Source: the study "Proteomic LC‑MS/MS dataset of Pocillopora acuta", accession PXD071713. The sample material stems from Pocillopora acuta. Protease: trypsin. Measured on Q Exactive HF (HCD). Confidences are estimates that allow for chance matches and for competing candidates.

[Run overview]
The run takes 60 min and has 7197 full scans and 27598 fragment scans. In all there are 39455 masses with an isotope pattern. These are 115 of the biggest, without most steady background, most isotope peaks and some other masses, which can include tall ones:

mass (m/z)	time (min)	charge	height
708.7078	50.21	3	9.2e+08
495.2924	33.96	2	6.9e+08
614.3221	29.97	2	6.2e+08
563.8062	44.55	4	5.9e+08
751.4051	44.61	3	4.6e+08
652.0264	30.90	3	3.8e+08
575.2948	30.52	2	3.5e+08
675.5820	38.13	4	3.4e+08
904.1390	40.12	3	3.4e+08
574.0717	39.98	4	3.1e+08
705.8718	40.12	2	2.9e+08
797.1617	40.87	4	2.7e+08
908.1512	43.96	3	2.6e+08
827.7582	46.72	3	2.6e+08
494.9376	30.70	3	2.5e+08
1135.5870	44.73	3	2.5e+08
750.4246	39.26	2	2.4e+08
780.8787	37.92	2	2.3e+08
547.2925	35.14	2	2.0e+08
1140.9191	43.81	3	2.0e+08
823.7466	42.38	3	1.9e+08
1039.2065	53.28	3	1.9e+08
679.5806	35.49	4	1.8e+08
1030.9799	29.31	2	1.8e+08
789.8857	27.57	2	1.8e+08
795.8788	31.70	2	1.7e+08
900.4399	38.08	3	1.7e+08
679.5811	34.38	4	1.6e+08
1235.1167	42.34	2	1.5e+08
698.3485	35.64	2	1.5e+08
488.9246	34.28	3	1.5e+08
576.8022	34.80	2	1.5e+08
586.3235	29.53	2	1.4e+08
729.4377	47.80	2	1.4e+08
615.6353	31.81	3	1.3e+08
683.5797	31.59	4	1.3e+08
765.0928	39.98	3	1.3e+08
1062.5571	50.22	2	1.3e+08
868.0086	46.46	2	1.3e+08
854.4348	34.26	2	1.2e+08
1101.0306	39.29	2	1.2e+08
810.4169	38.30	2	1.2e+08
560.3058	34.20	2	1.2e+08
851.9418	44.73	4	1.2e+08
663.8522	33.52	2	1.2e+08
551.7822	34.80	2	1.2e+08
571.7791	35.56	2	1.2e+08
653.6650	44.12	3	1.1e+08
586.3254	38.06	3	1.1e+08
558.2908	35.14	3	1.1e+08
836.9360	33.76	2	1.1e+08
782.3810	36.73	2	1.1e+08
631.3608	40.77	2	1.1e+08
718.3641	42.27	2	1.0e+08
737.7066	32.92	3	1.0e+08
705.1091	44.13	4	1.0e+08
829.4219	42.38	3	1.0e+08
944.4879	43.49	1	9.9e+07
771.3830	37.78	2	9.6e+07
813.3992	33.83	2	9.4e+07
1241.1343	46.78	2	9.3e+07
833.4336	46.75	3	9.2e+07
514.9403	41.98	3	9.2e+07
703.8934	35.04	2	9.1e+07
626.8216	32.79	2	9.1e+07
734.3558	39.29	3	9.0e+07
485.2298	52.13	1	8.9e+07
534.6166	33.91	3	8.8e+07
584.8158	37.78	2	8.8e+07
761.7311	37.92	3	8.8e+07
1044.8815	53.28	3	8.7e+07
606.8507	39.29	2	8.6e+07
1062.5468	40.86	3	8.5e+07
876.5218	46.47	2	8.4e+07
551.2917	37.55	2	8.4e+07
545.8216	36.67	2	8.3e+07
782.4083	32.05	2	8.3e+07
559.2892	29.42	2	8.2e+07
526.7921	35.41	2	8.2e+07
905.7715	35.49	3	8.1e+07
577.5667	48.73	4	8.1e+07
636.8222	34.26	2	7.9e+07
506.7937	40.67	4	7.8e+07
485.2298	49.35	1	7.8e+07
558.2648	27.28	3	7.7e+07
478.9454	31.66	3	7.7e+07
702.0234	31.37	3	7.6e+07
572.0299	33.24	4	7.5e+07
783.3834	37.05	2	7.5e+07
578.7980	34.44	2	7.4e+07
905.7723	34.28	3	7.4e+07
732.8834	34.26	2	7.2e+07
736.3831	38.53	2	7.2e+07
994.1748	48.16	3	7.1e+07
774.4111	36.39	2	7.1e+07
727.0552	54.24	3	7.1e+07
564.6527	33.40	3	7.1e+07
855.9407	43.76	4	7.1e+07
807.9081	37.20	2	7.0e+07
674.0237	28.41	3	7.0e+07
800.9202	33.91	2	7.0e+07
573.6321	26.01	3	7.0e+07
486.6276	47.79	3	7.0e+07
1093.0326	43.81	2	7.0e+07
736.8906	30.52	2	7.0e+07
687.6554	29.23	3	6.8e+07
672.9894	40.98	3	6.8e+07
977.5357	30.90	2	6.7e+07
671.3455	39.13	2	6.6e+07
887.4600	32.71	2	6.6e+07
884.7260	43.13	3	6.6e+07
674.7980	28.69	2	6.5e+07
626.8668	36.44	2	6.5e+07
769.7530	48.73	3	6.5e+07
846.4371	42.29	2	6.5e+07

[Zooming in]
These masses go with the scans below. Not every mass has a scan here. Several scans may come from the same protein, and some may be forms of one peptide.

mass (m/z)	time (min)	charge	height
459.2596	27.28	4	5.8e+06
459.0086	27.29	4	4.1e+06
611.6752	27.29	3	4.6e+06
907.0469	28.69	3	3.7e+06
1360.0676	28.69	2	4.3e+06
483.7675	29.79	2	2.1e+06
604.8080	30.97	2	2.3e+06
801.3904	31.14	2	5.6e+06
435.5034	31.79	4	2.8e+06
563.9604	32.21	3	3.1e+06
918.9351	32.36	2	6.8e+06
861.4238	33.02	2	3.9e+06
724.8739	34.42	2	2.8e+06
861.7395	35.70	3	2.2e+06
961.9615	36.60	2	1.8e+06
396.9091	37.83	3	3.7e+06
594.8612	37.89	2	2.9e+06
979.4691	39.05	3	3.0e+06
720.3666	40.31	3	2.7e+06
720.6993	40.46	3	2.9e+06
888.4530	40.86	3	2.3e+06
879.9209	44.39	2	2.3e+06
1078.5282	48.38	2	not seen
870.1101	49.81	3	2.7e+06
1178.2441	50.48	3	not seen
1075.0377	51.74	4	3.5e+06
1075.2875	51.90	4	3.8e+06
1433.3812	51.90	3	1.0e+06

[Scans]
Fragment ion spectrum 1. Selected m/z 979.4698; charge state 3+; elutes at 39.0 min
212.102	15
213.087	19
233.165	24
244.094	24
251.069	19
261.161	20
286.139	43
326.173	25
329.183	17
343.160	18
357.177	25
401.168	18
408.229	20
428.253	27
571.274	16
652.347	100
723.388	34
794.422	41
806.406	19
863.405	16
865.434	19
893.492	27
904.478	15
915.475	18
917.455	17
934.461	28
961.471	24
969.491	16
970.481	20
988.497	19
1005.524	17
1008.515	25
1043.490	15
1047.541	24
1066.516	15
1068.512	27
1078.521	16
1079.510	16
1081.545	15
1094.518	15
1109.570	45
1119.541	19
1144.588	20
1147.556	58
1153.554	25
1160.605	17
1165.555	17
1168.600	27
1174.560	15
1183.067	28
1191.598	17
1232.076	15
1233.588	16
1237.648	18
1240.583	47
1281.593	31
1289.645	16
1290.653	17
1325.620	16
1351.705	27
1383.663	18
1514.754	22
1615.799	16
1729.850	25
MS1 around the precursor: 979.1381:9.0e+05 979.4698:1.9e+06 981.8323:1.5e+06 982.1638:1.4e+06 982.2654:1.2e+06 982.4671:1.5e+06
Fragment annotation:
* 244.09 = internal ADG
* 286.14 = b3+
* 343.16 = b4+
* 357.18 = internal ADGL
* 401.17 = internal DGLD
* 408.23 = y4+
* 571.27 = b6+
* 652.35 = y6+
* 723.39 = y7+
* 794.42 = y8+
* 865.43 = y16++
* 893.49 = y9+
* 988.50 = y18++
* 1008.52 = y10+
* 1068.51 = y19++
* 1109.57 = y11+
* 1147.56 = y21++
* 1174.56 = y22-NH3++
* 1183.07 = y22++
* 1232.08 = y23-NH3++
* 1237.65 = y12+
* 1240.58 = y23++
* 1325.62 = y25++
* 1351.71 = y13+
* 1514.75 = y14+
* 1615.80 = y15+
* 1729.85 = y16+
Top candidate: VADGLDAGTC(+57.02)FVNTYNKTDVAAPFGGFK selected as M+1
Posterior probability: 0.99
Protein: 10-formyltetrahydrofolate dehydrogenase (pdam_00003300, A0A3M6TI13, Pocillopora damicornis)

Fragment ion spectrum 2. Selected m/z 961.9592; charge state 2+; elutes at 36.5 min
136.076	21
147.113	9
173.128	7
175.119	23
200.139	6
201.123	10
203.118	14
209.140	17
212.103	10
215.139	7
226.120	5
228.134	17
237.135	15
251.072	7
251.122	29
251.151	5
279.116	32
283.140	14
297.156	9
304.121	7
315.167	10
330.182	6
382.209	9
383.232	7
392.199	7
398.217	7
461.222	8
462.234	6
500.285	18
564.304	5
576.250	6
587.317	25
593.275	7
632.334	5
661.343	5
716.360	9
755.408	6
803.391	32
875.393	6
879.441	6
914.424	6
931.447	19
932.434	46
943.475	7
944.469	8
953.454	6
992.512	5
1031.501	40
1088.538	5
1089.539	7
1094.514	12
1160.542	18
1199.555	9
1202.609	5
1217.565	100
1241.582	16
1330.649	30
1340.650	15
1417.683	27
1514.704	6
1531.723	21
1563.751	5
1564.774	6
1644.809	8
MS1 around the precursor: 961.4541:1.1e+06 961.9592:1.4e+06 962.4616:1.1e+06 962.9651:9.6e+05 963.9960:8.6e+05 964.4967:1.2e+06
Fragment annotation:
* 173.13 = internal SL-CO
* 175.12 = y1+
* 200.14 = internal LN-CO
* 201.12 = internal SL
* 228.13 = internal LN
* 251.12 = a2+
* 279.12 = b2+
* 297.16 = internal LNS-H2O
* 315.17 = internal LNS
* 392.20 = b3+
* 500.29 = y4+
* 576.25 = b5-NH3+
* 587.32 = y5+
* 593.28 = b5+
* 716.36 = y6+
* 803.39 = y7+
* 875.39 = b8-NH3+
* 914.42 = y8-H2O+
* 932.43 = y8+
* 953.45 = parent-NH3++
* 1031.50 = y9+
* 1160.54 = y10+
* 1199.56 = y11-H2O+
* 1217.57 = y11+
* 1330.65 = y12+
* 1417.68 = y13+
* 1514.70 = y14-NH3+
* 1531.72 = y14+
* 1644.81 = y15+
Top candidate: FMLNSLGEVESESPVER
Posterior probability: 0.99
Protein: HMG box domain-containing protein (pdam_00013114, A0A3M6TWC6, Pocillopora damicornis)

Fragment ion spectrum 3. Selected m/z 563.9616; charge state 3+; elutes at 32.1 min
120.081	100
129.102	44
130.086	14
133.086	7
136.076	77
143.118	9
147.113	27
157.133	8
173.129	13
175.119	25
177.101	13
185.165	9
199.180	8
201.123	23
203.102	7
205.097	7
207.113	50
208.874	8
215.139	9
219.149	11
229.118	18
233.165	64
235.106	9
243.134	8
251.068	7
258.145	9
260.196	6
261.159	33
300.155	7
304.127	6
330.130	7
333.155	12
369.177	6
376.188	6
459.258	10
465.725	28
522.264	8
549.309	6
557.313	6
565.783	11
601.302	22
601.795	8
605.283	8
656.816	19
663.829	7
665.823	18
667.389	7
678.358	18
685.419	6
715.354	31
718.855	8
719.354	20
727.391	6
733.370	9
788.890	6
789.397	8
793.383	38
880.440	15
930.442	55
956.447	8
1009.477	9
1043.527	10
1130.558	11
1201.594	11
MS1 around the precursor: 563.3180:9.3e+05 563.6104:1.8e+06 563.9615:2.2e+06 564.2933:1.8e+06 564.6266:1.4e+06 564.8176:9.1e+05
Fragment annotation:
* 120.08 = imm F
* 173.13 = internal SI-CO
* 175.12 = y1+
* 201.12 = internal SI
* 229.12 = internal VE
* 233.17 = a2+
* 261.16 = b2+
* 300.16 = internal VEA
* 376.19 = internal FVE
* 465.73 = y7++
* 522.26 = y8++
* 549.31 = y4+
* 565.78 = y9++
* 601.30 = y10++
* 656.82 = y11-H2O++
* 665.82 = y11++
* 678.36 = y5+
* 715.35 = y12++
* 788.89 = y13++
* 789.40 = y13++ isotope
* 793.38 = y6+
* 930.44 = y7+
* 1043.53 = y8+
* 1130.56 = y9+
* 1201.59 = y10+
Top candidate: LFVEASIHDEFVQR
Posterior probability: 0.90
Protein: 10-formyltetrahydrofolate dehydrogenase (pdam_00003300, A0A3M6TI13, Pocillopora damicornis)

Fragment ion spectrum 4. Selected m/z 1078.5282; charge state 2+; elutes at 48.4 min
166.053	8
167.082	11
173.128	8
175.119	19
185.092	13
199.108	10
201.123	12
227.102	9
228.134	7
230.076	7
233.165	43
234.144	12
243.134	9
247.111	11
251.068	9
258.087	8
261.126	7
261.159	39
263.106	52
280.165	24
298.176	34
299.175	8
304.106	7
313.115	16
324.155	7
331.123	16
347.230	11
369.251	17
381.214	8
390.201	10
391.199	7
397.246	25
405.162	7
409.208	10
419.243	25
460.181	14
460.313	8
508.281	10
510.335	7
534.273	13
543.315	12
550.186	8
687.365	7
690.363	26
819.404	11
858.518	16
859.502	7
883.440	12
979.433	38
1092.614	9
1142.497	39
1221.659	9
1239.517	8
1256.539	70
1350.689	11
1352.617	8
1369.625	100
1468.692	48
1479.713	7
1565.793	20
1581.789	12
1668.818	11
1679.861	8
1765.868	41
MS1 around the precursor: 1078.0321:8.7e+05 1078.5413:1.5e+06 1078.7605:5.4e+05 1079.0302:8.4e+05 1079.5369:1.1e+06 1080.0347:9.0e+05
Fragment annotation:
* 230.08 = b2+
* 234.14 = y2+
* 313.12 = b3-H2O+
* 331.12 = b3+
* 347.23 = y3+
* 460.18 = b4-H2O+
* 460.31 = y4+
* 858.52 = y8+
* 1092.61 = y10+
* 1221.66 = y11+
* 1350.69 = y12+
* 1565.79 = y14+
Top candidate: DNTFLSQEESFGPIMIISK
Posterior probability: 0.90
Protein: 10-formyltetrahydrofolate dehydrogenase (pdam_00003300, A0A3M6TI13, Pocillopora damicornis)
Probably co-isolated: FLEPSLVLNYC(+57.02)EGVDMLR (2+), giving y1+ 175.12, b2+ 261.16, b3+ 390.20, y3+ 419.24, y4+ 534.27, y6+ 690.36, y7+ 819.40, y8+ 979.43, y9+ 1142.50, y10+ 1256.54, y11+ 1369.63, y12+ 1468.69, y14+ 1668.82, y15+ 1765.87

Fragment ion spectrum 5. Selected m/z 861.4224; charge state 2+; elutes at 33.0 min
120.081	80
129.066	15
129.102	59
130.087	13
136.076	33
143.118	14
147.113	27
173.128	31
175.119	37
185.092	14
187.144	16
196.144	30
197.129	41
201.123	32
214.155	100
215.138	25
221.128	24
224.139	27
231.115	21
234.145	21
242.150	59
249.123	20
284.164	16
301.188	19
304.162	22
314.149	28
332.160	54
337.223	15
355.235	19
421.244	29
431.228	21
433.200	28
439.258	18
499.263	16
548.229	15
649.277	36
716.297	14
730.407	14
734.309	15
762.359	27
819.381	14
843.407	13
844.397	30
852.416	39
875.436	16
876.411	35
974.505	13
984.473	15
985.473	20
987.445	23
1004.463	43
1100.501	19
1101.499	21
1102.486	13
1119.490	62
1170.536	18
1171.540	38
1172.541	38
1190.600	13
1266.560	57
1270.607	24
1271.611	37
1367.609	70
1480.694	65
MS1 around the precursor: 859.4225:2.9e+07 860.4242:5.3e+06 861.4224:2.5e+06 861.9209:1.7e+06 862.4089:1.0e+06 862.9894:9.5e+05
Fragment annotation:
* 120.08 = imm F
* 175.12 = y1+
* 187.14 = internal LT-CO
* 197.13 = internal LT-H2O
* 214.16 = a2+
* 215.14 = internal LT
* 221.13 = internal TF-CO
* 224.14 = b2-H2O+
* 231.12 = internal TF-H2O
* 242.15 = b2+
* 249.12 = internal TF
* 304.16 = y2+
* 337.22 = b3-H2O+
* 355.24 = b3+
* 433.20 = y3+
* 439.26 = b4-NH3+
* 548.23 = y4+
* 649.28 = y5+
* 762.36 = y6+
* 852.42 = parent-H2O++
* 876.41 = y7+
* 987.45 = y8-NH3+
* 1004.46 = y8+
* 1119.49 = y9+
* 1266.56 = y10+
* 1367.61 = y11+
* 1480.69 = y12+
Top candidate: QILTFDQNLTDEER
Posterior probability: 0.99
Protein: HMG box domain-containing protein (pdam_00013114, A0A3M6TWC6, Pocillopora damicornis)

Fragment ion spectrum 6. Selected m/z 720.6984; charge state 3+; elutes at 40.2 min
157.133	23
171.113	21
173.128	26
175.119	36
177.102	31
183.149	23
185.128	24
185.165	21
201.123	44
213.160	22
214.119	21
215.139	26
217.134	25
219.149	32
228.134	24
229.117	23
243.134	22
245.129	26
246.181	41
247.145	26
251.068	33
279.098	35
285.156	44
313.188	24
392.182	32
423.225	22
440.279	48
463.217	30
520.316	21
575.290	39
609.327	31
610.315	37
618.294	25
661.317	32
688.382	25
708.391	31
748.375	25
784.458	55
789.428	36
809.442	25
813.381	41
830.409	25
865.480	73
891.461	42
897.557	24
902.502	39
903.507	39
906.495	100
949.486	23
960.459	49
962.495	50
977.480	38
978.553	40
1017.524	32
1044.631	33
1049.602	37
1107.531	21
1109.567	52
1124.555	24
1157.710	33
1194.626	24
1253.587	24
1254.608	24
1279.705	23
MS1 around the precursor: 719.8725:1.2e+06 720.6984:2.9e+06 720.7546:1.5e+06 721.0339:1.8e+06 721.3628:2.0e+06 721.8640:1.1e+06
Fragment annotation:
* 246.18 = y2+
* 463.22 = internal VFTD
* 609.33 = y5+
* 618.29 = b10-H2O++
* 661.32 = internal PTVFTD
* 708.39 = y6+
* 809.44 = y7+
* 813.38 = b7-NH3+
* 830.41 = b7+
* 906.50 = y8+
* 949.49 = a8+
* 960.46 = b8-NH3+
* 977.48 = b8+
* 1017.52 = y9-H2O+
* 1107.53 = b9-NH3+
* 1124.56 = b9+
* 1253.59 = b10+
Top candidate: QLDRPGYFFEPTVFTDVK selected as M+1
Posterior probability: 0.90
Protein: 10-formyltetrahydrofolate dehydrogenase (pdam_00003300, A0A3M6TI13, Pocillopora damicornis)

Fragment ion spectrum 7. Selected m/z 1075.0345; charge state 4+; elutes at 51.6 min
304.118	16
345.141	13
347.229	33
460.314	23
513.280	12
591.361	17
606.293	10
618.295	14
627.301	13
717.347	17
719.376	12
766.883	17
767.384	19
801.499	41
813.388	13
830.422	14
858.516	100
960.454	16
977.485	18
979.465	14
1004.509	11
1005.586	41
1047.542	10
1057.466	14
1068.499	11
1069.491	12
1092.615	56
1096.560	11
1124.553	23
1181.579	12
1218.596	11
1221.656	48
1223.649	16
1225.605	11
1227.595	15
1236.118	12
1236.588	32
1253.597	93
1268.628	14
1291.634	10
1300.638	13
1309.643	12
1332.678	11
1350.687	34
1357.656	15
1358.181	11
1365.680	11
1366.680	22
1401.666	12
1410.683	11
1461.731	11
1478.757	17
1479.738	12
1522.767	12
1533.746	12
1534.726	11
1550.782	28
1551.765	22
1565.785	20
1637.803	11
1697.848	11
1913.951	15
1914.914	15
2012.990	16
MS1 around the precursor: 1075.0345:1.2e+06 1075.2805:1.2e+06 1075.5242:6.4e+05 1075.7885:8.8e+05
Fragment annotation:
* 345.14 = internal SQE
* 347.23 = y3+
* 460.31 = y4+
* 513.28 = b4+
* 591.36 = y5+
* 618.30 = b10-H2O++
* 627.30 = b10++
* 717.35 = b12-H2O++
* 766.88 = b13-H2O++
* 767.38 = b13-NH3++
* 801.50 = y7+
* 813.39 = b7-NH3+
* 830.42 = b7+
* 858.52 = y8+
* 960.45 = b8-NH3+
* 977.49 = b8+
* 1005.59 = y9+
* 1092.62 = y10+
* 1096.56 = a9+
* 1124.55 = b9+
* 1221.66 = y11+
* 1225.61 = a10+
* 1227.60 = b21-NH3++
* 1236.12 = b21++
* 1236.59 = b10-NH3+
* 1253.60 = b10+
* 1291.63 = y23-NH3++
* 1300.64 = b22-H2O++
* 1309.64 = b22++
* 1332.68 = y12-H2O+
* 1350.69 = y12+
* 1357.66 = b23-NH3++
* 1461.73 = y13-NH3+
* 1478.76 = y13+
* 1522.77 = a13+
* 1533.75 = b13-NH3+
* 1550.78 = b13+
* 1565.79 = y14+
* 1697.85 = b14+
* 2012.99 = b17+
Top candidate: QLDRPGYFFEPTVFTDVKDNTFLSQEESFGPIMIISK selected as M+1
Posterior probability: 0.40
Also possible: QLDRPGYFFEPTVFTDVKDN(+0.98)TFLSQEESFGPIMIISK - 0.35
Protein: 10-formyltetrahydrofolate dehydrogenase (pdam_00003300, A0A3M6TI13, Pocillopora damicornis), if the peptide is right

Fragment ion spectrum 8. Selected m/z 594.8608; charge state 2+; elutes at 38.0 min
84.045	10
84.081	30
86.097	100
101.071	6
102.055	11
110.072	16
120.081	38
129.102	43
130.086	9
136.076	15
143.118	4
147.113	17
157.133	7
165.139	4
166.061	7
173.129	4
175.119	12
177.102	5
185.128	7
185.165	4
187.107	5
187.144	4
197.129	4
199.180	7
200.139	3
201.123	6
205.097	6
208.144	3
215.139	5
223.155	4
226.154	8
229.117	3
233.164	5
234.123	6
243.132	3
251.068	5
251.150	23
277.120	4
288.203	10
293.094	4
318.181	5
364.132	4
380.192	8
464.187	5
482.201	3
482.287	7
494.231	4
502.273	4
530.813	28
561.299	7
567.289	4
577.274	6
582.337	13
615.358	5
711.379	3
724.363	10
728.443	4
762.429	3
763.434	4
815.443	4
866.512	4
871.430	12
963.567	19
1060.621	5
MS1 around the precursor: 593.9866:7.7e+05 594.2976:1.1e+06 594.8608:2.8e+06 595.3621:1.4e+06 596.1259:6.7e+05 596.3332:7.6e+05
Fragment annotation:
* 84.08 = imm K-NH3
* 86.10 = imm L/I
* 120.08 = imm F
* 129.10 = y1-H2O+
* 130.09 = y1-NH3+
* 147.11 = y1+
* 208.14 = b2-H2O+
* 226.15 = b2+
* 318.18 = internal FGL
* 482.29 = y9++
* 530.81 = y10++
* 866.51 = y8+
* 963.57 = y9+
* 1060.62 = y10+
Top candidate: KPPGVFGLFVK
Posterior probability: 0.90
Protein: HMG box domain-containing protein (pdam_00013114, A0A3M6TWC6, Pocillopora damicornis)

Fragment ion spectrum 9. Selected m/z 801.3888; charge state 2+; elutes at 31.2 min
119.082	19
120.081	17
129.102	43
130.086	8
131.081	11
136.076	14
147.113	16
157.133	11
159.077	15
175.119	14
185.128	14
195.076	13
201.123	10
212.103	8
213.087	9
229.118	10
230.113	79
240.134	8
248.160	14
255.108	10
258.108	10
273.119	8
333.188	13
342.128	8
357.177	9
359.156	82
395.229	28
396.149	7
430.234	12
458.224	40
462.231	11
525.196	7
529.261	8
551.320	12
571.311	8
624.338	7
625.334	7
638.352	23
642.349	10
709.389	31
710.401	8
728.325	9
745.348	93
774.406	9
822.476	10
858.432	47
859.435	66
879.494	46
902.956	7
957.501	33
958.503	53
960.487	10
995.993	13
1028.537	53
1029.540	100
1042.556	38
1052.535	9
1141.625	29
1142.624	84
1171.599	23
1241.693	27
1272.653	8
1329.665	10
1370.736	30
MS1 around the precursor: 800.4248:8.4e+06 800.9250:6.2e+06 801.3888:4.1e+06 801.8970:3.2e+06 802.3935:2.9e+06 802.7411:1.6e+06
Fragment annotation:
* 120.08 = imm F
* 129.10 = y1-H2O+
* 130.09 = y1-NH3+
* 131.08 = a2+
* 136.08 = imm Y
* 147.11 = y1+
* 159.08 = b2+
* 248.16 = y2+
* 255.11 = b3-H2O+
* 273.12 = b3+
* 395.23 = y3+
* 551.32 = y5+
* 638.35 = y6+
* 709.39 = y7+
* 822.48 = y8+
* 879.49 = y9+
* 1042.56 = y10+
* 1171.60 = y11+
* 1272.65 = y12+
* 1329.67 = y13+
Top candidate: SANGTEYGLASGVFTK
Posterior probability: 0.90
Protein: 10-formyltetrahydrofolate dehydrogenase (pdam_00003300, A0A3M6TI13, Pocillopora damicornis)
Probably co-isolated: TQEVIAVLPGEEGTR (2+), giving y1+ 175.12, b2+ 230.11, y3+ 333.19, b3+ 359.16, b4+ 458.22, y4+ 462.23, b5+ 571.31, b6+ 642.35, y7+ 745.35, y8+ 858.43, y9+ 957.50, y10+ 1028.54, y11+ 1141.63

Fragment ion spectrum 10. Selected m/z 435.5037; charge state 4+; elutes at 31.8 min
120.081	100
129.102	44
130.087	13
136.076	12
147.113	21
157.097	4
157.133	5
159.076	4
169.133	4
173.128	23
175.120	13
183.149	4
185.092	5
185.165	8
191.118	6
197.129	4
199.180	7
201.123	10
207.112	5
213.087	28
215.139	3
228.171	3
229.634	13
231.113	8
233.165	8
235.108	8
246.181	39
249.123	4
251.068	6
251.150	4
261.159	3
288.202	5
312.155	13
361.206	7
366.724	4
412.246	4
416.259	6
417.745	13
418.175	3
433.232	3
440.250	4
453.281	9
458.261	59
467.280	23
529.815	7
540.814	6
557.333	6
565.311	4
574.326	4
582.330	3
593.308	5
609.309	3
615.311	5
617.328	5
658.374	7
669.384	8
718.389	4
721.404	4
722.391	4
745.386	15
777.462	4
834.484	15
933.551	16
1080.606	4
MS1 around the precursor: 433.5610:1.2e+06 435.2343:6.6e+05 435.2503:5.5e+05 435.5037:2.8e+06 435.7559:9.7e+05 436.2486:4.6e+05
Fragment annotation:
* 120.08 = imm F
* 129.10 = y1-H2O+
* 130.09 = y1-NH3+
* 147.11 = y1+
* 157.10 = internal VG
* 169.13 = internal VP-CO
* 173.13 = internal TV-CO
* 185.09 = internal PD-CO
* 197.13 = internal VP
* 201.12 = internal TV
* 213.09 = internal PD
* 228.17 = y2-H2O+
* 229.63 = y4++
* 231.11 = internal FT-H2O
* 246.18 = y2+
* 249.12 = internal FT
* 312.16 = internal VPD
* 361.21 = y3+
* 417.75 = b8++
* 440.25 = y4-H2O+
* 458.26 = y4+
* 467.28 = b9++
* 540.81 = b10++
* 557.33 = y5+
* 565.31 = b5+
* 582.33 = b11-H2O++
* 658.37 = y6+
* 777.46 = b7+
* 834.48 = b8+
* 933.55 = b9+
Top candidate: LKGHEIVGVFTVPDVK selected as M+1
Posterior probability: 0.99
Protein: 10-formyltetrahydrofolate dehydrogenase (pdam_00003300, A0A3M6TI13, Pocillopora damicornis)

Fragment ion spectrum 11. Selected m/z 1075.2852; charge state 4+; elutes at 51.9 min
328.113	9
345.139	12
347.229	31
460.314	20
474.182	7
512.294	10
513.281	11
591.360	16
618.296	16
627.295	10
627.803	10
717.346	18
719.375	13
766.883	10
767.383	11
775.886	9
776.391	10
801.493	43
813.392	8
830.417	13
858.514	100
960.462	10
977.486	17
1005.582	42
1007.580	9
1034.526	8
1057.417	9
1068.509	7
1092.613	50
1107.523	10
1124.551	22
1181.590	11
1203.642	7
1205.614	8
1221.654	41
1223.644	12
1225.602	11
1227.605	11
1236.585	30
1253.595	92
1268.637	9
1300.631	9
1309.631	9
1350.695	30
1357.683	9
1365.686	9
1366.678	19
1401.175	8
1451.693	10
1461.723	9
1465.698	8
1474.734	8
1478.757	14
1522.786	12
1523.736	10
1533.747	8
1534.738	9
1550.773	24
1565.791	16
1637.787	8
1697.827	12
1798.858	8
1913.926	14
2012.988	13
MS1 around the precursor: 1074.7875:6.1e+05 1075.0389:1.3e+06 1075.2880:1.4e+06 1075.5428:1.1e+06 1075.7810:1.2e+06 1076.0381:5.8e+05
Fragment annotation:
* 345.14 = internal SQE
* 347.23 = y3+
* 460.31 = y4+
* 474.18 = internal SQEE
* 513.28 = b4+
* 591.36 = y5+
* 618.30 = b10-H2O++
* 627.30 = b10++
* 627.80 = b10++ isotope
* 717.35 = b12-H2O++
* 766.88 = b13-H2O++
* 767.38 = b13-NH3++
* 775.89 = b13++
* 776.39 = b13++ isotope
* 801.49 = y7+
* 813.39 = b7-NH3+
* 830.42 = b7+
* 858.51 = y8+
* 960.46 = b8-NH3+
* 977.49 = b8+
* 1005.58 = y9+
* 1092.61 = y10+
* 1107.52 = b9-NH3+
* 1124.55 = b9+
* 1203.64 = y11-H2O+
* 1221.65 = y11+
* 1225.60 = a10+
* 1227.61 = b21-H2O++
* 1236.59 = b21++
* 1253.60 = b10+
* 1300.63 = y23++
* 1350.70 = y12+
* 1357.68 = b23-H2O++
* 1365.69 = y24-NH3++
* 1366.68 = b23++
* 1401.18 = b24-H2O++
* 1451.69 = b12+
* 1461.72 = y13-NH3+
* 1465.70 = b25-NH3++
* 1478.76 = y13+
* 1522.79 = y27++
* 1533.75 = b13-NH3+
* 1534.74 = b13-NH3+ isotope
* 1550.77 = b13+
* 1565.79 = y14+
* 1637.79 = b28-H2O++
* 1697.83 = b14+
* 1798.86 = b15+
* 1913.93 = b16+
* 2012.99 = b17+
Top candidate: QLDRPGYFFEPTVFTDVKDN(+0.98)TFLSQEESFGPIMIISK selected as M+1
Posterior probability: 0.50
Also possible: QLDRPGYFFEPTVFTDVKDNTFLSQEESFGPIMIISK selected as M+2 - 0.40
The extra dalton could be deamidation or an isotope peak.
Protein: 10-formyltetrahydrofolate dehydrogenase (pdam_00003300, A0A3M6TI13, Pocillopora damicornis)

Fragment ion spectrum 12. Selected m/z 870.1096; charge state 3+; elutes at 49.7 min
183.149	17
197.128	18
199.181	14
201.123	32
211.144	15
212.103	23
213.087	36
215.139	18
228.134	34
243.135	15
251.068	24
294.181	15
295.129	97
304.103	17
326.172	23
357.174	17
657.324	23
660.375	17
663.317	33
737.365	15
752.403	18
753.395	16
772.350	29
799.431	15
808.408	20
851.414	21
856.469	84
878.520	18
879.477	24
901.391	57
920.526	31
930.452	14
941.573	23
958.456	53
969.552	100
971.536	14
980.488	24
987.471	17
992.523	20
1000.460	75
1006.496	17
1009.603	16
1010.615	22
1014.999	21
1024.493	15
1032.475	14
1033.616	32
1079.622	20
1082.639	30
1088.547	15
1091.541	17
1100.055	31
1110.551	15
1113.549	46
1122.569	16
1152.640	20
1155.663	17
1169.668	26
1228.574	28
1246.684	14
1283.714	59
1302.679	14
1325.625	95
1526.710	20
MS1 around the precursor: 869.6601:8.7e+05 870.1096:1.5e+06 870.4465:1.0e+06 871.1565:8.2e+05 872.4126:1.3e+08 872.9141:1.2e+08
Fragment annotation:
* 201.12 = internal LS
* 212.10 = internal NP
* 213.09 = internal PD
* 215.14 = internal EI-CO
* 243.14 = internal EI
* 294.18 = y2+
* 326.17 = internal PDI
* 657.32 = y5+
* 663.32 = y11++
* 772.35 = y6+
* 856.47 = b7+
* 901.39 = y7+
* 969.55 = b8+
* 1000.46 = y8+
* 1082.64 = b9+
* 1113.55 = y9+
* 1152.64 = b10-NH3+
* 1169.67 = b10+
* 1228.57 = y10+
* 1283.71 = b11+
* 1325.63 = y11+
* 1526.71 = y13+
Top candidate: LREIWTGILSNPDIVEDTDFFK
Posterior probability: 0.90
Protein: 10-formyltetrahydrofolate dehydrogenase (pdam_00003300, A0A3M6TI13, Pocillopora damicornis)

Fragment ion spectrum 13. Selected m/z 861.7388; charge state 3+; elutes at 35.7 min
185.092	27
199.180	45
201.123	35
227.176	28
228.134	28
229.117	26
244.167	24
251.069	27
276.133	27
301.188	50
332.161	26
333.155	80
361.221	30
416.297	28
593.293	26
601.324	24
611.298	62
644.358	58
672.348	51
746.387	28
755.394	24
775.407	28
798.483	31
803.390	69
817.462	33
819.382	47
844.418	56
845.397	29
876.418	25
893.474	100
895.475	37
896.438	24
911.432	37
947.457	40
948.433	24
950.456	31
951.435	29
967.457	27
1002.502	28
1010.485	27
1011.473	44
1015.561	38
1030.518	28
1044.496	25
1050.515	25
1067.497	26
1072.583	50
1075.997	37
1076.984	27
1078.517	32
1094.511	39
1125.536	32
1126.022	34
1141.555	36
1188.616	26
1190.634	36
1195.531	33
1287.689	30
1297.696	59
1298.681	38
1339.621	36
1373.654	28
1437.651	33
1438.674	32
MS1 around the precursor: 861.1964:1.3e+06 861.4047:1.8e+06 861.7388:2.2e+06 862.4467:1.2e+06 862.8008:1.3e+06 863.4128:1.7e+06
Fragment annotation:
* 276.13 = y5++
* 333.16 = b3+
* 819.38 = y7-NH3+
* 911.43 = y16++
* 1011.47 = y18++
* 1067.50 = y19-NH3++
* 1076.00 = y19++
* 1125.54 = b20++
* 1195.53 = y10+
* 1373.65 = y12-CH4SO+
* 1437.65 = y12+
Top candidate: FGQVEEAAEAIELTEEERAM(+15.99)EGK selected as M+1
Posterior probability: 0.90
Protein: 10-formyltetrahydrofolate dehydrogenase (pdam_00003300, A0A3M6TI13, Pocillopora damicornis)

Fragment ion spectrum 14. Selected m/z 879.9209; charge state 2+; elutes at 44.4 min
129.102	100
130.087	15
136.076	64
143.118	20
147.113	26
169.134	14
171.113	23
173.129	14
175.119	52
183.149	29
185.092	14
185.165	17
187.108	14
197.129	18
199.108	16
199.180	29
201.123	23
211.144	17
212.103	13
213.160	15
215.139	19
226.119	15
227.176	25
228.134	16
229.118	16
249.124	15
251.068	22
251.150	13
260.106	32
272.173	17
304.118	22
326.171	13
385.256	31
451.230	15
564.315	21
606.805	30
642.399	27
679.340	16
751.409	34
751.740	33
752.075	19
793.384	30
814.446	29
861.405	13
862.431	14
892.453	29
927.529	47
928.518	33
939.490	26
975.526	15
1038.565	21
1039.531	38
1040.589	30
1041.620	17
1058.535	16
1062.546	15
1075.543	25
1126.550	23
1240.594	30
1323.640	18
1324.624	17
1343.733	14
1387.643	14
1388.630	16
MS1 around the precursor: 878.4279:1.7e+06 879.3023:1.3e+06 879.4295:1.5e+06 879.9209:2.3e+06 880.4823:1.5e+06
Fragment annotation: nothing assigned
Top candidate: none found

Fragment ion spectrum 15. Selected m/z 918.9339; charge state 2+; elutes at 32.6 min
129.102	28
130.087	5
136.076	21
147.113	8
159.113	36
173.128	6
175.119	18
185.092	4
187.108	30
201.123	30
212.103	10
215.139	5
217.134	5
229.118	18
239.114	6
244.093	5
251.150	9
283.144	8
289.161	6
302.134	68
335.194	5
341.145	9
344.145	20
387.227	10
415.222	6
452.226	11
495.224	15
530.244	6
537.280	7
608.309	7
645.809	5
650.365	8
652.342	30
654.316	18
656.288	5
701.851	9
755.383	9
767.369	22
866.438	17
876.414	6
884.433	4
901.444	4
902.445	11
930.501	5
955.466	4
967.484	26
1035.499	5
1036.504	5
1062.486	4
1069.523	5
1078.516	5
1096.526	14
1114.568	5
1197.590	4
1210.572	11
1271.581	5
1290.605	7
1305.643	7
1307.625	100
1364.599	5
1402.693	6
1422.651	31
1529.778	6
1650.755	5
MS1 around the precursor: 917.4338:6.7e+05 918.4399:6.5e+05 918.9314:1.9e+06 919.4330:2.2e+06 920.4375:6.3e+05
Fragment annotation:
* 136.08 = imm Y
* 159.11 = a2+
* 173.13 = internal TV-CO
* 175.12 = y1+
* 187.11 = b2+
* 201.12 = internal TV
* 212.10 = internal PN
* 229.12 = internal DI
* 244.09 = internal NE
* 289.16 = y2+
* 302.13 = b3+
* 341.15 = internal PNE
* 344.15 = internal DID
* 387.23 = a4+
* 415.22 = b4+
* 452.23 = y3+
* 530.24 = b5+
* 645.81 = y11-NH3++
* 652.34 = y5+
* 654.32 = y11++
* 656.29 = internal PNETVD
* 767.37 = y6+
* 866.44 = y7+
* 967.48 = y8+
* 1078.52 = y9-H2O+
* 1096.53 = y9+
* 1210.57 = y10+
* 1290.61 = y11-NH3+
* 1307.63 = y11+
* 1422.65 = y12+
* 1650.76 = y14+
Top candidate: SVDIDPNETVDSLYNR
Posterior probability: 0.99
Protein: 10-formyltetrahydrofolate dehydrogenase (pdam_00003300, A0A3M6TI13, Pocillopora damicornis)

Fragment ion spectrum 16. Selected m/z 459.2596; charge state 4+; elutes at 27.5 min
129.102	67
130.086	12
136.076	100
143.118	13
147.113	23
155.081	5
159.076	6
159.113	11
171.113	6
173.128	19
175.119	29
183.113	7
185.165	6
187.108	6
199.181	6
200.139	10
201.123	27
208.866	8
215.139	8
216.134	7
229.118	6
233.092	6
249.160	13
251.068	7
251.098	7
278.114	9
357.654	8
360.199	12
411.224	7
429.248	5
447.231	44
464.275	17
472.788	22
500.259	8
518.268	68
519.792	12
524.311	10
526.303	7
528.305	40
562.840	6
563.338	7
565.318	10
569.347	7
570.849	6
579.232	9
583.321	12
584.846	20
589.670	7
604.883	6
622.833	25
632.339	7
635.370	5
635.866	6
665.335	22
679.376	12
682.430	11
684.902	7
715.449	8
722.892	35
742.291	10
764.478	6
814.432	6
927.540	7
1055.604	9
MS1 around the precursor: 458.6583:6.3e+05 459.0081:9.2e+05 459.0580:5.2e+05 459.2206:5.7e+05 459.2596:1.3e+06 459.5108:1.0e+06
Fragment annotation:
* 136.08 = imm Y
* 159.08 = internal AS
* 175.12 = y1+
* 360.20 = y3+
* 447.23 = y4+
* 464.28 = b8++
* 500.26 = y5-H2O+
* 518.27 = y5+
* 519.79 = b9-NH3++
* 528.31 = b9++
* 584.85 = b10++
* 665.34 = y6+
* 764.48 = b7+
* 927.54 = b8+
* 1055.60 = b9+
Top candidate: IKRPPTAYQLFASANR selected as M+1
Posterior probability: 0.99
Protein: HMG box domain-containing protein (pdam_00013114, A0A3M6TWC6, Pocillopora damicornis)

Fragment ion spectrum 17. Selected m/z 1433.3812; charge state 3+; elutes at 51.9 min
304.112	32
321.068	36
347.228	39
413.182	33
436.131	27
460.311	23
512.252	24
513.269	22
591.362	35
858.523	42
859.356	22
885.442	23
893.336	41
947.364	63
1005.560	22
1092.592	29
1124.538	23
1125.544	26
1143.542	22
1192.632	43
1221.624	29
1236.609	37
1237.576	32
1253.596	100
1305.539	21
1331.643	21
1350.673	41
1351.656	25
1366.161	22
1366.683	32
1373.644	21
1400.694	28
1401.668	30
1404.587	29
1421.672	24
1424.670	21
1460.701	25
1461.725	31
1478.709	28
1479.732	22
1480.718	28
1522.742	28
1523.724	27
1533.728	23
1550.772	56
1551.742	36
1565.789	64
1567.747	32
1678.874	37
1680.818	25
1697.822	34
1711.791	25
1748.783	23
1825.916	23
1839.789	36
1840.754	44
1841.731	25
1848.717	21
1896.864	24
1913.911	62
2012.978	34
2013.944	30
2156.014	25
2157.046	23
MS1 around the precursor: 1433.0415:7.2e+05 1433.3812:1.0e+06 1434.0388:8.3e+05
Fragment annotation:
* 347.23 = y3+
* 460.31 = y4+
* 513.27 = b4+
* 591.36 = y5+
* 858.52 = y8+
* 1005.56 = y9+
* 1092.59 = y10+
* 1124.54 = b9+
* 1125.54 = b9+ isotope
* 1253.60 = b10+
* 1350.67 = b11+
* 1366.16 = b23++
* 1400.69 = b24-H2O++
* 1461.73 = y13-NH3+
* 1533.73 = b13-NH3+
* 1550.77 = b13+
* 1565.79 = y14+
* 1678.87 = y15+
* 1680.82 = b14-NH3+
* 1697.82 = b14+
* 1825.92 = y16+
* 1896.86 = b16-NH3+
* 1913.91 = b16+
* 2012.98 = b17+
Top candidate: QLDRPGYFFEPTVFTDVKDNTFLSQEESFGPIMIISK selected as M+2
Posterior probability: 0.60
Also possible: QLDRPGYFFEPTVFTDVKDN(+0.98)TFLSQEESFGPIMIISK selected as M+1 - 0.30
The extra dalton could be deamidation or an isotope peak.
Protein: 10-formyltetrahydrofolate dehydrogenase (pdam_00003300, A0A3M6TI13, Pocillopora damicornis)

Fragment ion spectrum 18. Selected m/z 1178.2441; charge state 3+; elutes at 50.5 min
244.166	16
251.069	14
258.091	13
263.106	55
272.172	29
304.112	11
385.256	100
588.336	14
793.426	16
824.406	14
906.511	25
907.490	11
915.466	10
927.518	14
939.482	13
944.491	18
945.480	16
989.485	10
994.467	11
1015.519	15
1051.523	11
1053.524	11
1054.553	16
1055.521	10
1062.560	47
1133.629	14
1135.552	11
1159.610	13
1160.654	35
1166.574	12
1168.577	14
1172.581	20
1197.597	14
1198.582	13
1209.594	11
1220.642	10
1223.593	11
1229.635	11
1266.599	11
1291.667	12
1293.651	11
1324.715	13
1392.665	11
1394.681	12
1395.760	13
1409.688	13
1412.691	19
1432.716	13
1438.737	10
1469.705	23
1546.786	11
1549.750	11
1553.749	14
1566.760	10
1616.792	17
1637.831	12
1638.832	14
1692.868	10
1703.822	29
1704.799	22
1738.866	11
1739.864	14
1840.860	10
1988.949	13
Fragment annotation:
* 915.47 = b16++
* 994.47 = y19++
* 1053.52 = y9+
* 1135.55 = y32+++
* 1168.58 = b22++
* 1172.58 = b11+
* 1197.60 = y11+
* 1209.59 = y23++
* 1394.68 = y14-H2O+
* 1412.69 = y14+
* 1432.72 = b13+
* 1469.71 = y15+
* 1549.75 = b30++
* 1616.79 = y16+
* 1692.87 = b15+
* 1703.82 = y17+
* 1840.86 = y18+
Top candidate: KLADQC(+57.02)TGLQGFLIFHSFGGGTGSGFTSLLMER
Posterior probability: 0.90
Protein: Tubulin alpha chain (PMEA_00015541, A0AAU9X299, Pocillopora meandrina)

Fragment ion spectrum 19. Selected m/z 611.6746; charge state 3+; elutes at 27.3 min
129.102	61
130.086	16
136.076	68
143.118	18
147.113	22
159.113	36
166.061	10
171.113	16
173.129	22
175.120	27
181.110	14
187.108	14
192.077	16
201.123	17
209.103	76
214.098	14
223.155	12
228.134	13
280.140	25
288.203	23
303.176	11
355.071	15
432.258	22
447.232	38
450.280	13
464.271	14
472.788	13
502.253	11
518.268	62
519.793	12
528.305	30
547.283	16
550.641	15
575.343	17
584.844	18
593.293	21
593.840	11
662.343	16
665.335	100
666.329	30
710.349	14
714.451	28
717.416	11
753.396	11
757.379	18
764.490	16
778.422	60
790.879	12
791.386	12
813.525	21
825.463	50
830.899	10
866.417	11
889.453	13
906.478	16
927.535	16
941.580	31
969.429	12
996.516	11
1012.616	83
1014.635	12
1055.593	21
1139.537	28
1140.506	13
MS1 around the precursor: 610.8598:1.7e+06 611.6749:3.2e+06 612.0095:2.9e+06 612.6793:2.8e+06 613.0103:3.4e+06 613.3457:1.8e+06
Fragment annotation:
* 136.08 = imm Y
* 175.12 = y1+
* 447.23 = y4+
* 464.27 = b8++
* 518.27 = y5+
* 519.79 = b9-NH3++
* 528.31 = b9++
* 584.84 = b10++
* 665.34 = y6+
* 764.49 = b7+
* 778.42 = y7+
* 889.45 = y8-NH3+
* 906.48 = y8+
* 927.54 = b8+
* 1055.59 = b9+
Top candidate: IKRPPTAYQLFASANR
Posterior probability: 0.90
Protein: HMG box domain-containing protein (pdam_00013114, A0A3M6TWC6, Pocillopora damicornis)
Probably co-isolated: VAGIDHVGLGSDYDGVTR (3+), giving b2+ 171.11, b3+ 228.13, y4+ 432.26, y5+ 547.28, y6+ 710.35, y9+ 969.43, y11+ 1139.54

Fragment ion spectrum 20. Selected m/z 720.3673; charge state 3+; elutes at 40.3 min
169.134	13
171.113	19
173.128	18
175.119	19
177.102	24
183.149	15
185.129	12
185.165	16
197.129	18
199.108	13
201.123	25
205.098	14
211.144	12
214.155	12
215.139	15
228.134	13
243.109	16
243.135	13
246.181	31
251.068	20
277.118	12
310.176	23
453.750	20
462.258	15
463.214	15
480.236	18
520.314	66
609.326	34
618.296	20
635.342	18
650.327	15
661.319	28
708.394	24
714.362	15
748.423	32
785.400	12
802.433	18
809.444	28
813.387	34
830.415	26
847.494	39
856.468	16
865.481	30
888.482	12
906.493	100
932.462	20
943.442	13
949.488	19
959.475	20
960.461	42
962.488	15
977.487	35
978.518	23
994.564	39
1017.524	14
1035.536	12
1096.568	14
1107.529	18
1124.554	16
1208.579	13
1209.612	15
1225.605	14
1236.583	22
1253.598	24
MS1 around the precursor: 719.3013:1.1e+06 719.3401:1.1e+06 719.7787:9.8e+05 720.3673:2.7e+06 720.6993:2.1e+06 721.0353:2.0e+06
Fragment annotation:
* 171.11 = internal PT-CO
* 173.13 = internal TV-CO
* 199.11 = internal PT
* 201.12 = internal TV
* 214.16 = a2+
* 246.18 = y2+
* 277.12 = internal FE
* 453.75 = y8++
* 462.26 = y4+
* 480.24 = b8-H2O++
* 609.33 = y5+
* 618.30 = b10-H2O++
* 650.33 = b6-NH3+
* 661.32 = internal PTVFTD
* 708.39 = y6+
* 714.36 = parent-H2O+++
* 809.44 = y7+
* 813.39 = b7-NH3+
* 830.42 = b7+
* 888.48 = y8-H2O+
* 906.49 = y8+
* 949.49 = a8+
* 959.48 = y16++
* 960.46 = b8-NH3+
* 977.49 = b8+
* 1017.52 = y9-H2O+
* 1035.54 = y9+
* 1107.53 = b9-NH3+
* 1124.55 = b9+
* 1225.61 = a10+
* 1253.60 = b10+
Top candidate: QLDRPGYFFEPTVFTDVK
Posterior probability: 0.99
Protein: 10-formyltetrahydrofolate dehydrogenase (pdam_00003300, A0A3M6TI13, Pocillopora damicornis)
Probably co-isolated: GFNQFVLDPIYK (2+), giving b2+ 205.10, y2+ 310.18, y4+ 520.31, y5+ 635.34, y6+ 748.42, y7+ 847.49, y8+ 994.56

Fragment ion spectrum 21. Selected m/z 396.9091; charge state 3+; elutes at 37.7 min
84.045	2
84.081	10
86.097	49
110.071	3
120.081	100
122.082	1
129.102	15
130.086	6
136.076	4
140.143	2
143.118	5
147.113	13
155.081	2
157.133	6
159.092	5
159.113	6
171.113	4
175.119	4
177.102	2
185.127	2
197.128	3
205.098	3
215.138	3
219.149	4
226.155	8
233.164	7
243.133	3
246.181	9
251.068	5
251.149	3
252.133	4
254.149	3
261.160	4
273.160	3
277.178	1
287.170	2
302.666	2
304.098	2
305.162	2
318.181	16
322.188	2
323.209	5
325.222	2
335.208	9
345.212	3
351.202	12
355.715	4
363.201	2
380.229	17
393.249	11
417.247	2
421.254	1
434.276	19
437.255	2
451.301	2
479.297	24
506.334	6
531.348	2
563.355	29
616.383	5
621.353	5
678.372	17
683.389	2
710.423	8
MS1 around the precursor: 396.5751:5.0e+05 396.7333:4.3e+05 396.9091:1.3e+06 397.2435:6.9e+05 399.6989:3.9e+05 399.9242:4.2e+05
Fragment annotation:
* 84.08 = imm K-NH3
* 86.10 = imm L/I
* 120.08 = imm F
* 129.10 = y1-H2O+
* 130.09 = y1-NH3+
* 143.12 = internal GL-CO
* 147.11 = y1+
* 155.08 = internal PG
* 171.11 = internal GL
* 177.10 = internal FG-CO
* 197.13 = y3++
* 205.10 = internal FG
* 226.16 = b2+
* 233.16 = internal LF-CO
* 246.18 = y2+
* 252.13 = internal PPG
* 254.15 = internal PGV
* 261.16 = internal LF
* 318.18 = internal FGL
* 323.21 = b3+
* 351.20 = internal PPGV
* 355.72 = y6++
* 363.20 = b4-NH3+
* 380.23 = b4+
* 393.25 = y3+
* 417.25 = internal VFGL
* 451.30 = a5+
* 479.30 = b5+
* 506.33 = y4+
* 563.36 = y5+
* 683.39 = b7+
* 710.42 = y6+
Top candidate: KPPGVFGLFVK
Posterior probability: 0.99
Protein: HMG box domain-containing protein (pdam_00013114, A0A3M6TWC6, Pocillopora damicornis)

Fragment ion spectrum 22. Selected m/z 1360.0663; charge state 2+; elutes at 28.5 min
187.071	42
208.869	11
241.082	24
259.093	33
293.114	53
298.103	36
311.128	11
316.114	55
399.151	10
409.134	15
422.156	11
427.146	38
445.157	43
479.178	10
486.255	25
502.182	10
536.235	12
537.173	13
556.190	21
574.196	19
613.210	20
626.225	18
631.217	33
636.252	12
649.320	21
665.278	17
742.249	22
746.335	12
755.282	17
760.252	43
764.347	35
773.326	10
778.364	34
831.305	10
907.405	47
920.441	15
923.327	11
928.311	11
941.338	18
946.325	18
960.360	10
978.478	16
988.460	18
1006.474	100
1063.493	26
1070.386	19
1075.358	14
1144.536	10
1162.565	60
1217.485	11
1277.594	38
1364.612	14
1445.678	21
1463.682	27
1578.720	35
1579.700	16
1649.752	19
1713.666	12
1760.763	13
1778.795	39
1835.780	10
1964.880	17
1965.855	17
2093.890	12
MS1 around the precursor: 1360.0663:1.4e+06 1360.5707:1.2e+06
Fragment annotation:
* 187.07 = internal DA
* 241.08 = internal EE-H2O
* 259.09 = internal EE
* 293.11 = y2-H2O+
* 298.10 = internal DAE-H2O
* 311.13 = y2+
* 316.11 = internal DAE
* 422.16 = y3-H2O+
* 445.16 = internal EGEE
* 479.18 = y4-H2O+
* 486.26 = b4+
* 536.24 = internal EKDY
* 626.23 = y5+
* 649.32 = b5+
* 755.28 = y6+
* 778.36 = b6+
* 907.41 = b7+
* 923.33 = y8-H2O+
* 941.34 = y8+
* 978.48 = a8+
* 988.46 = b8-H2O+
* 1006.47 = b8+
* 1063.49 = b9+
* 1070.39 = y9+
* 1144.54 = b10-H2O+
* 1162.57 = b10+
* 1277.59 = b11+
* 1364.61 = b12+
* 1445.68 = b13-H2O+
* 1463.68 = b13+
* 1578.72 = b14+
* 1649.75 = b15+
* 1713.67 = y16+
* 1760.76 = b16-H2O+
* 1778.80 = b16+
* 1964.88 = b18+
* 2093.89 = b19+
Top candidate: LEKDYEEVGVDSVDAEGEEEGEEY
Posterior probability: 0.99
Protein: Tubulin alpha chain (PMEA_00015541, A0AAU9X299, Pocillopora meandrina)

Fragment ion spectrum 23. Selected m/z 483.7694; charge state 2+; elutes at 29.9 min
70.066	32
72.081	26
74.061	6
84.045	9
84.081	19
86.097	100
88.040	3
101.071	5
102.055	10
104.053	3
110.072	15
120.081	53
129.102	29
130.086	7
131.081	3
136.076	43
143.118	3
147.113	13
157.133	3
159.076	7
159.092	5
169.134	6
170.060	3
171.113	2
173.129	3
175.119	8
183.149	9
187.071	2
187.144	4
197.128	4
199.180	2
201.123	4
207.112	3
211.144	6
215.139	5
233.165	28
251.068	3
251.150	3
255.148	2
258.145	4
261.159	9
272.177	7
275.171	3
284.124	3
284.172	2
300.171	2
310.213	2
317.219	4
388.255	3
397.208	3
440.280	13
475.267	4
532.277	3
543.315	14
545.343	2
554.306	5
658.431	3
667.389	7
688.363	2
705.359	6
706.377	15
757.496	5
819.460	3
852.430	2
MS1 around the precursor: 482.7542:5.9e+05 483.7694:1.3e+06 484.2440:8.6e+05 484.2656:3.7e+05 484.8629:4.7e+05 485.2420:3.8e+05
Fragment annotation:
* 70.07 = imm P
* 84.05 = imm E-H2O
* 84.08 = imm K-NH3
* 86.10 = imm L/I
* 102.06 = imm E
* 120.08 = imm F
* 129.10 = y1-H2O+
* 130.09 = y1-NH3+
* 136.08 = imm Y
* 143.12 = internal GI-CO
* 147.11 = y1+
* 159.08 = internal EG-CO
* 171.11 = internal GI
* 187.07 = internal EG
* 233.17 = a2+
* 261.16 = b2+
* 284.12 = internal PEG
* 317.22 = y3+
* 397.21 = internal PEGI
* 543.32 = y5+
* 688.36 = y6-H2O+
* 706.38 = y6+
* 819.46 = y7+
Top candidate: FLYPEGIK
Posterior probability: 0.80
Protein: 10-formyltetrahydrofolate dehydrogenase (pdam_00003300, A0A3M6TI13, Pocillopora damicornis), if the peptide is right

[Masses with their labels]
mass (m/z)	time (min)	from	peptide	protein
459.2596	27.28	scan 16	IKRPPTAYQLFASANR selected as M+1	HMG box domain-containing protein (A0A3M6TWC6)
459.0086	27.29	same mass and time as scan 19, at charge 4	IKRPPTAYQLFASANR	HMG box domain-containing protein (A0A3M6TWC6)
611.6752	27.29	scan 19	IKRPPTAYQLFASANR	HMG box domain-containing protein (A0A3M6TWC6)
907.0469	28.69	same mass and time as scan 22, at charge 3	LEKDYEEVGVDSVDAEGEEEGEEY	Tubulin alpha chain (A0AAU9X299)
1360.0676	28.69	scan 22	LEKDYEEVGVDSVDAEGEEEGEEY	Tubulin alpha chain (A0AAU9X299)
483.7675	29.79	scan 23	FLYPEGIK (uncertain)	10-formyltetrahydrofolate dehydrogenase (A0A3M6TI13), if the peptide is right
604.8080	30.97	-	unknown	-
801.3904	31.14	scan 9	SANGTEYGLASGVFTK	10-formyltetrahydrofolate dehydrogenase (A0A3M6TI13)
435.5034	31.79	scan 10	LKGHEIVGVFTVPDVK selected as M+1	10-formyltetrahydrofolate dehydrogenase (A0A3M6TI13)
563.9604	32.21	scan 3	LFVEASIHDEFVQR	10-formyltetrahydrofolate dehydrogenase (A0A3M6TI13)
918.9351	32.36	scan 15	SVDIDPNETVDSLYNR	10-formyltetrahydrofolate dehydrogenase (A0A3M6TI13)
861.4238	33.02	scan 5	QILTFDQNLTDEER	HMG box domain-containing protein (A0A3M6TWC6)
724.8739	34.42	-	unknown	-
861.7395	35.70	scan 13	FGQVEEAAEAIELTEEERAM(+15.99)EGK selected as M+1	10-formyltetrahydrofolate dehydrogenase (A0A3M6TI13)
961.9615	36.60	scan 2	FMLNSLGEVESESPVER	HMG box domain-containing protein (A0A3M6TWC6)
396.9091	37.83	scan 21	KPPGVFGLFVK	HMG box domain-containing protein (A0A3M6TWC6)
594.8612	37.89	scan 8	KPPGVFGLFVK	HMG box domain-containing protein (A0A3M6TWC6)
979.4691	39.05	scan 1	VADGLDAGTC(+57.02)FVNTYNKTDVAAPFGGFK selected as M+1	10-formyltetrahydrofolate dehydrogenase (A0A3M6TI13)
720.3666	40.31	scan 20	QLDRPGYFFEPTVFTDVK	10-formyltetrahydrofolate dehydrogenase (A0A3M6TI13)
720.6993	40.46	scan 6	QLDRPGYFFEPTVFTDVK selected as M+1	10-formyltetrahydrofolate dehydrogenase (A0A3M6TI13)
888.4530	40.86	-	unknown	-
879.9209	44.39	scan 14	unknown	-
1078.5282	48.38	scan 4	DNTFLSQEESFGPIMIISK	10-formyltetrahydrofolate dehydrogenase (A0A3M6TI13)
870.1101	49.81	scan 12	LREIWTGILSNPDIVEDTDFFK	10-formyltetrahydrofolate dehydrogenase (A0A3M6TI13)
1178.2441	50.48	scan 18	KLADQC(+57.02)TGLQGFLIFHSFGGGTGSGFTSLLMER	Tubulin alpha chain (A0AAU9X299)
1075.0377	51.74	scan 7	QLDRPGYFFEPTVFTDVKDNTFLSQEESFGPIMIISK selected as M+1 (only a guess)	10-formyltetrahydrofolate dehydrogenase (A0A3M6TI13), if the peptide is right
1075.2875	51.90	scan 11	QLDRPGYFFEPTVFTDVKDN(+0.98)TFLSQEESFGPIMIISK selected as M+1 (uncertain)	10-formyltetrahydrofolate dehydrogenase (A0A3M6TI13)
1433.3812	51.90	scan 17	QLDRPGYFFEPTVFTDVKDNTFLSQEESFGPIMIISK selected as M+2 (uncertain)	10-formyltetrahydrofolate dehydrogenase (A0A3M6TI13)

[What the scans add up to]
- Scans 1, 3, 4, 6, 9, 10, 11, 12, 13, 15, 17 and 20: 10 peptides of 10-formyltetrahydrofolate dehydrogenase (pdam_00003300, A0A3M6TI13, Pocillopora damicornis). These scans cover residues 46-61, 176-191, 331-375, 736-749, 801-837, 849-864 and 872-899 of its 925 residues. Scans 7 and 23 may belong here too.
- Scans 2, 5, 8, 16, 19 and 21: 4 peptides of HMG box domain-containing protein (pdam_00013114, A0A3M6TWC6, Pocillopora damicornis). These scans cover residues 56-71, 126-136, 188-201 and 238-254 of its 299 residues.
- Scans 18 and 22: 2 peptides of Tubulin alpha chain (PMEA_00015541, A0AAU9X299, Pocillopora meandrina). These scans cover residues 89-121 and 826-849 of its 849 residues.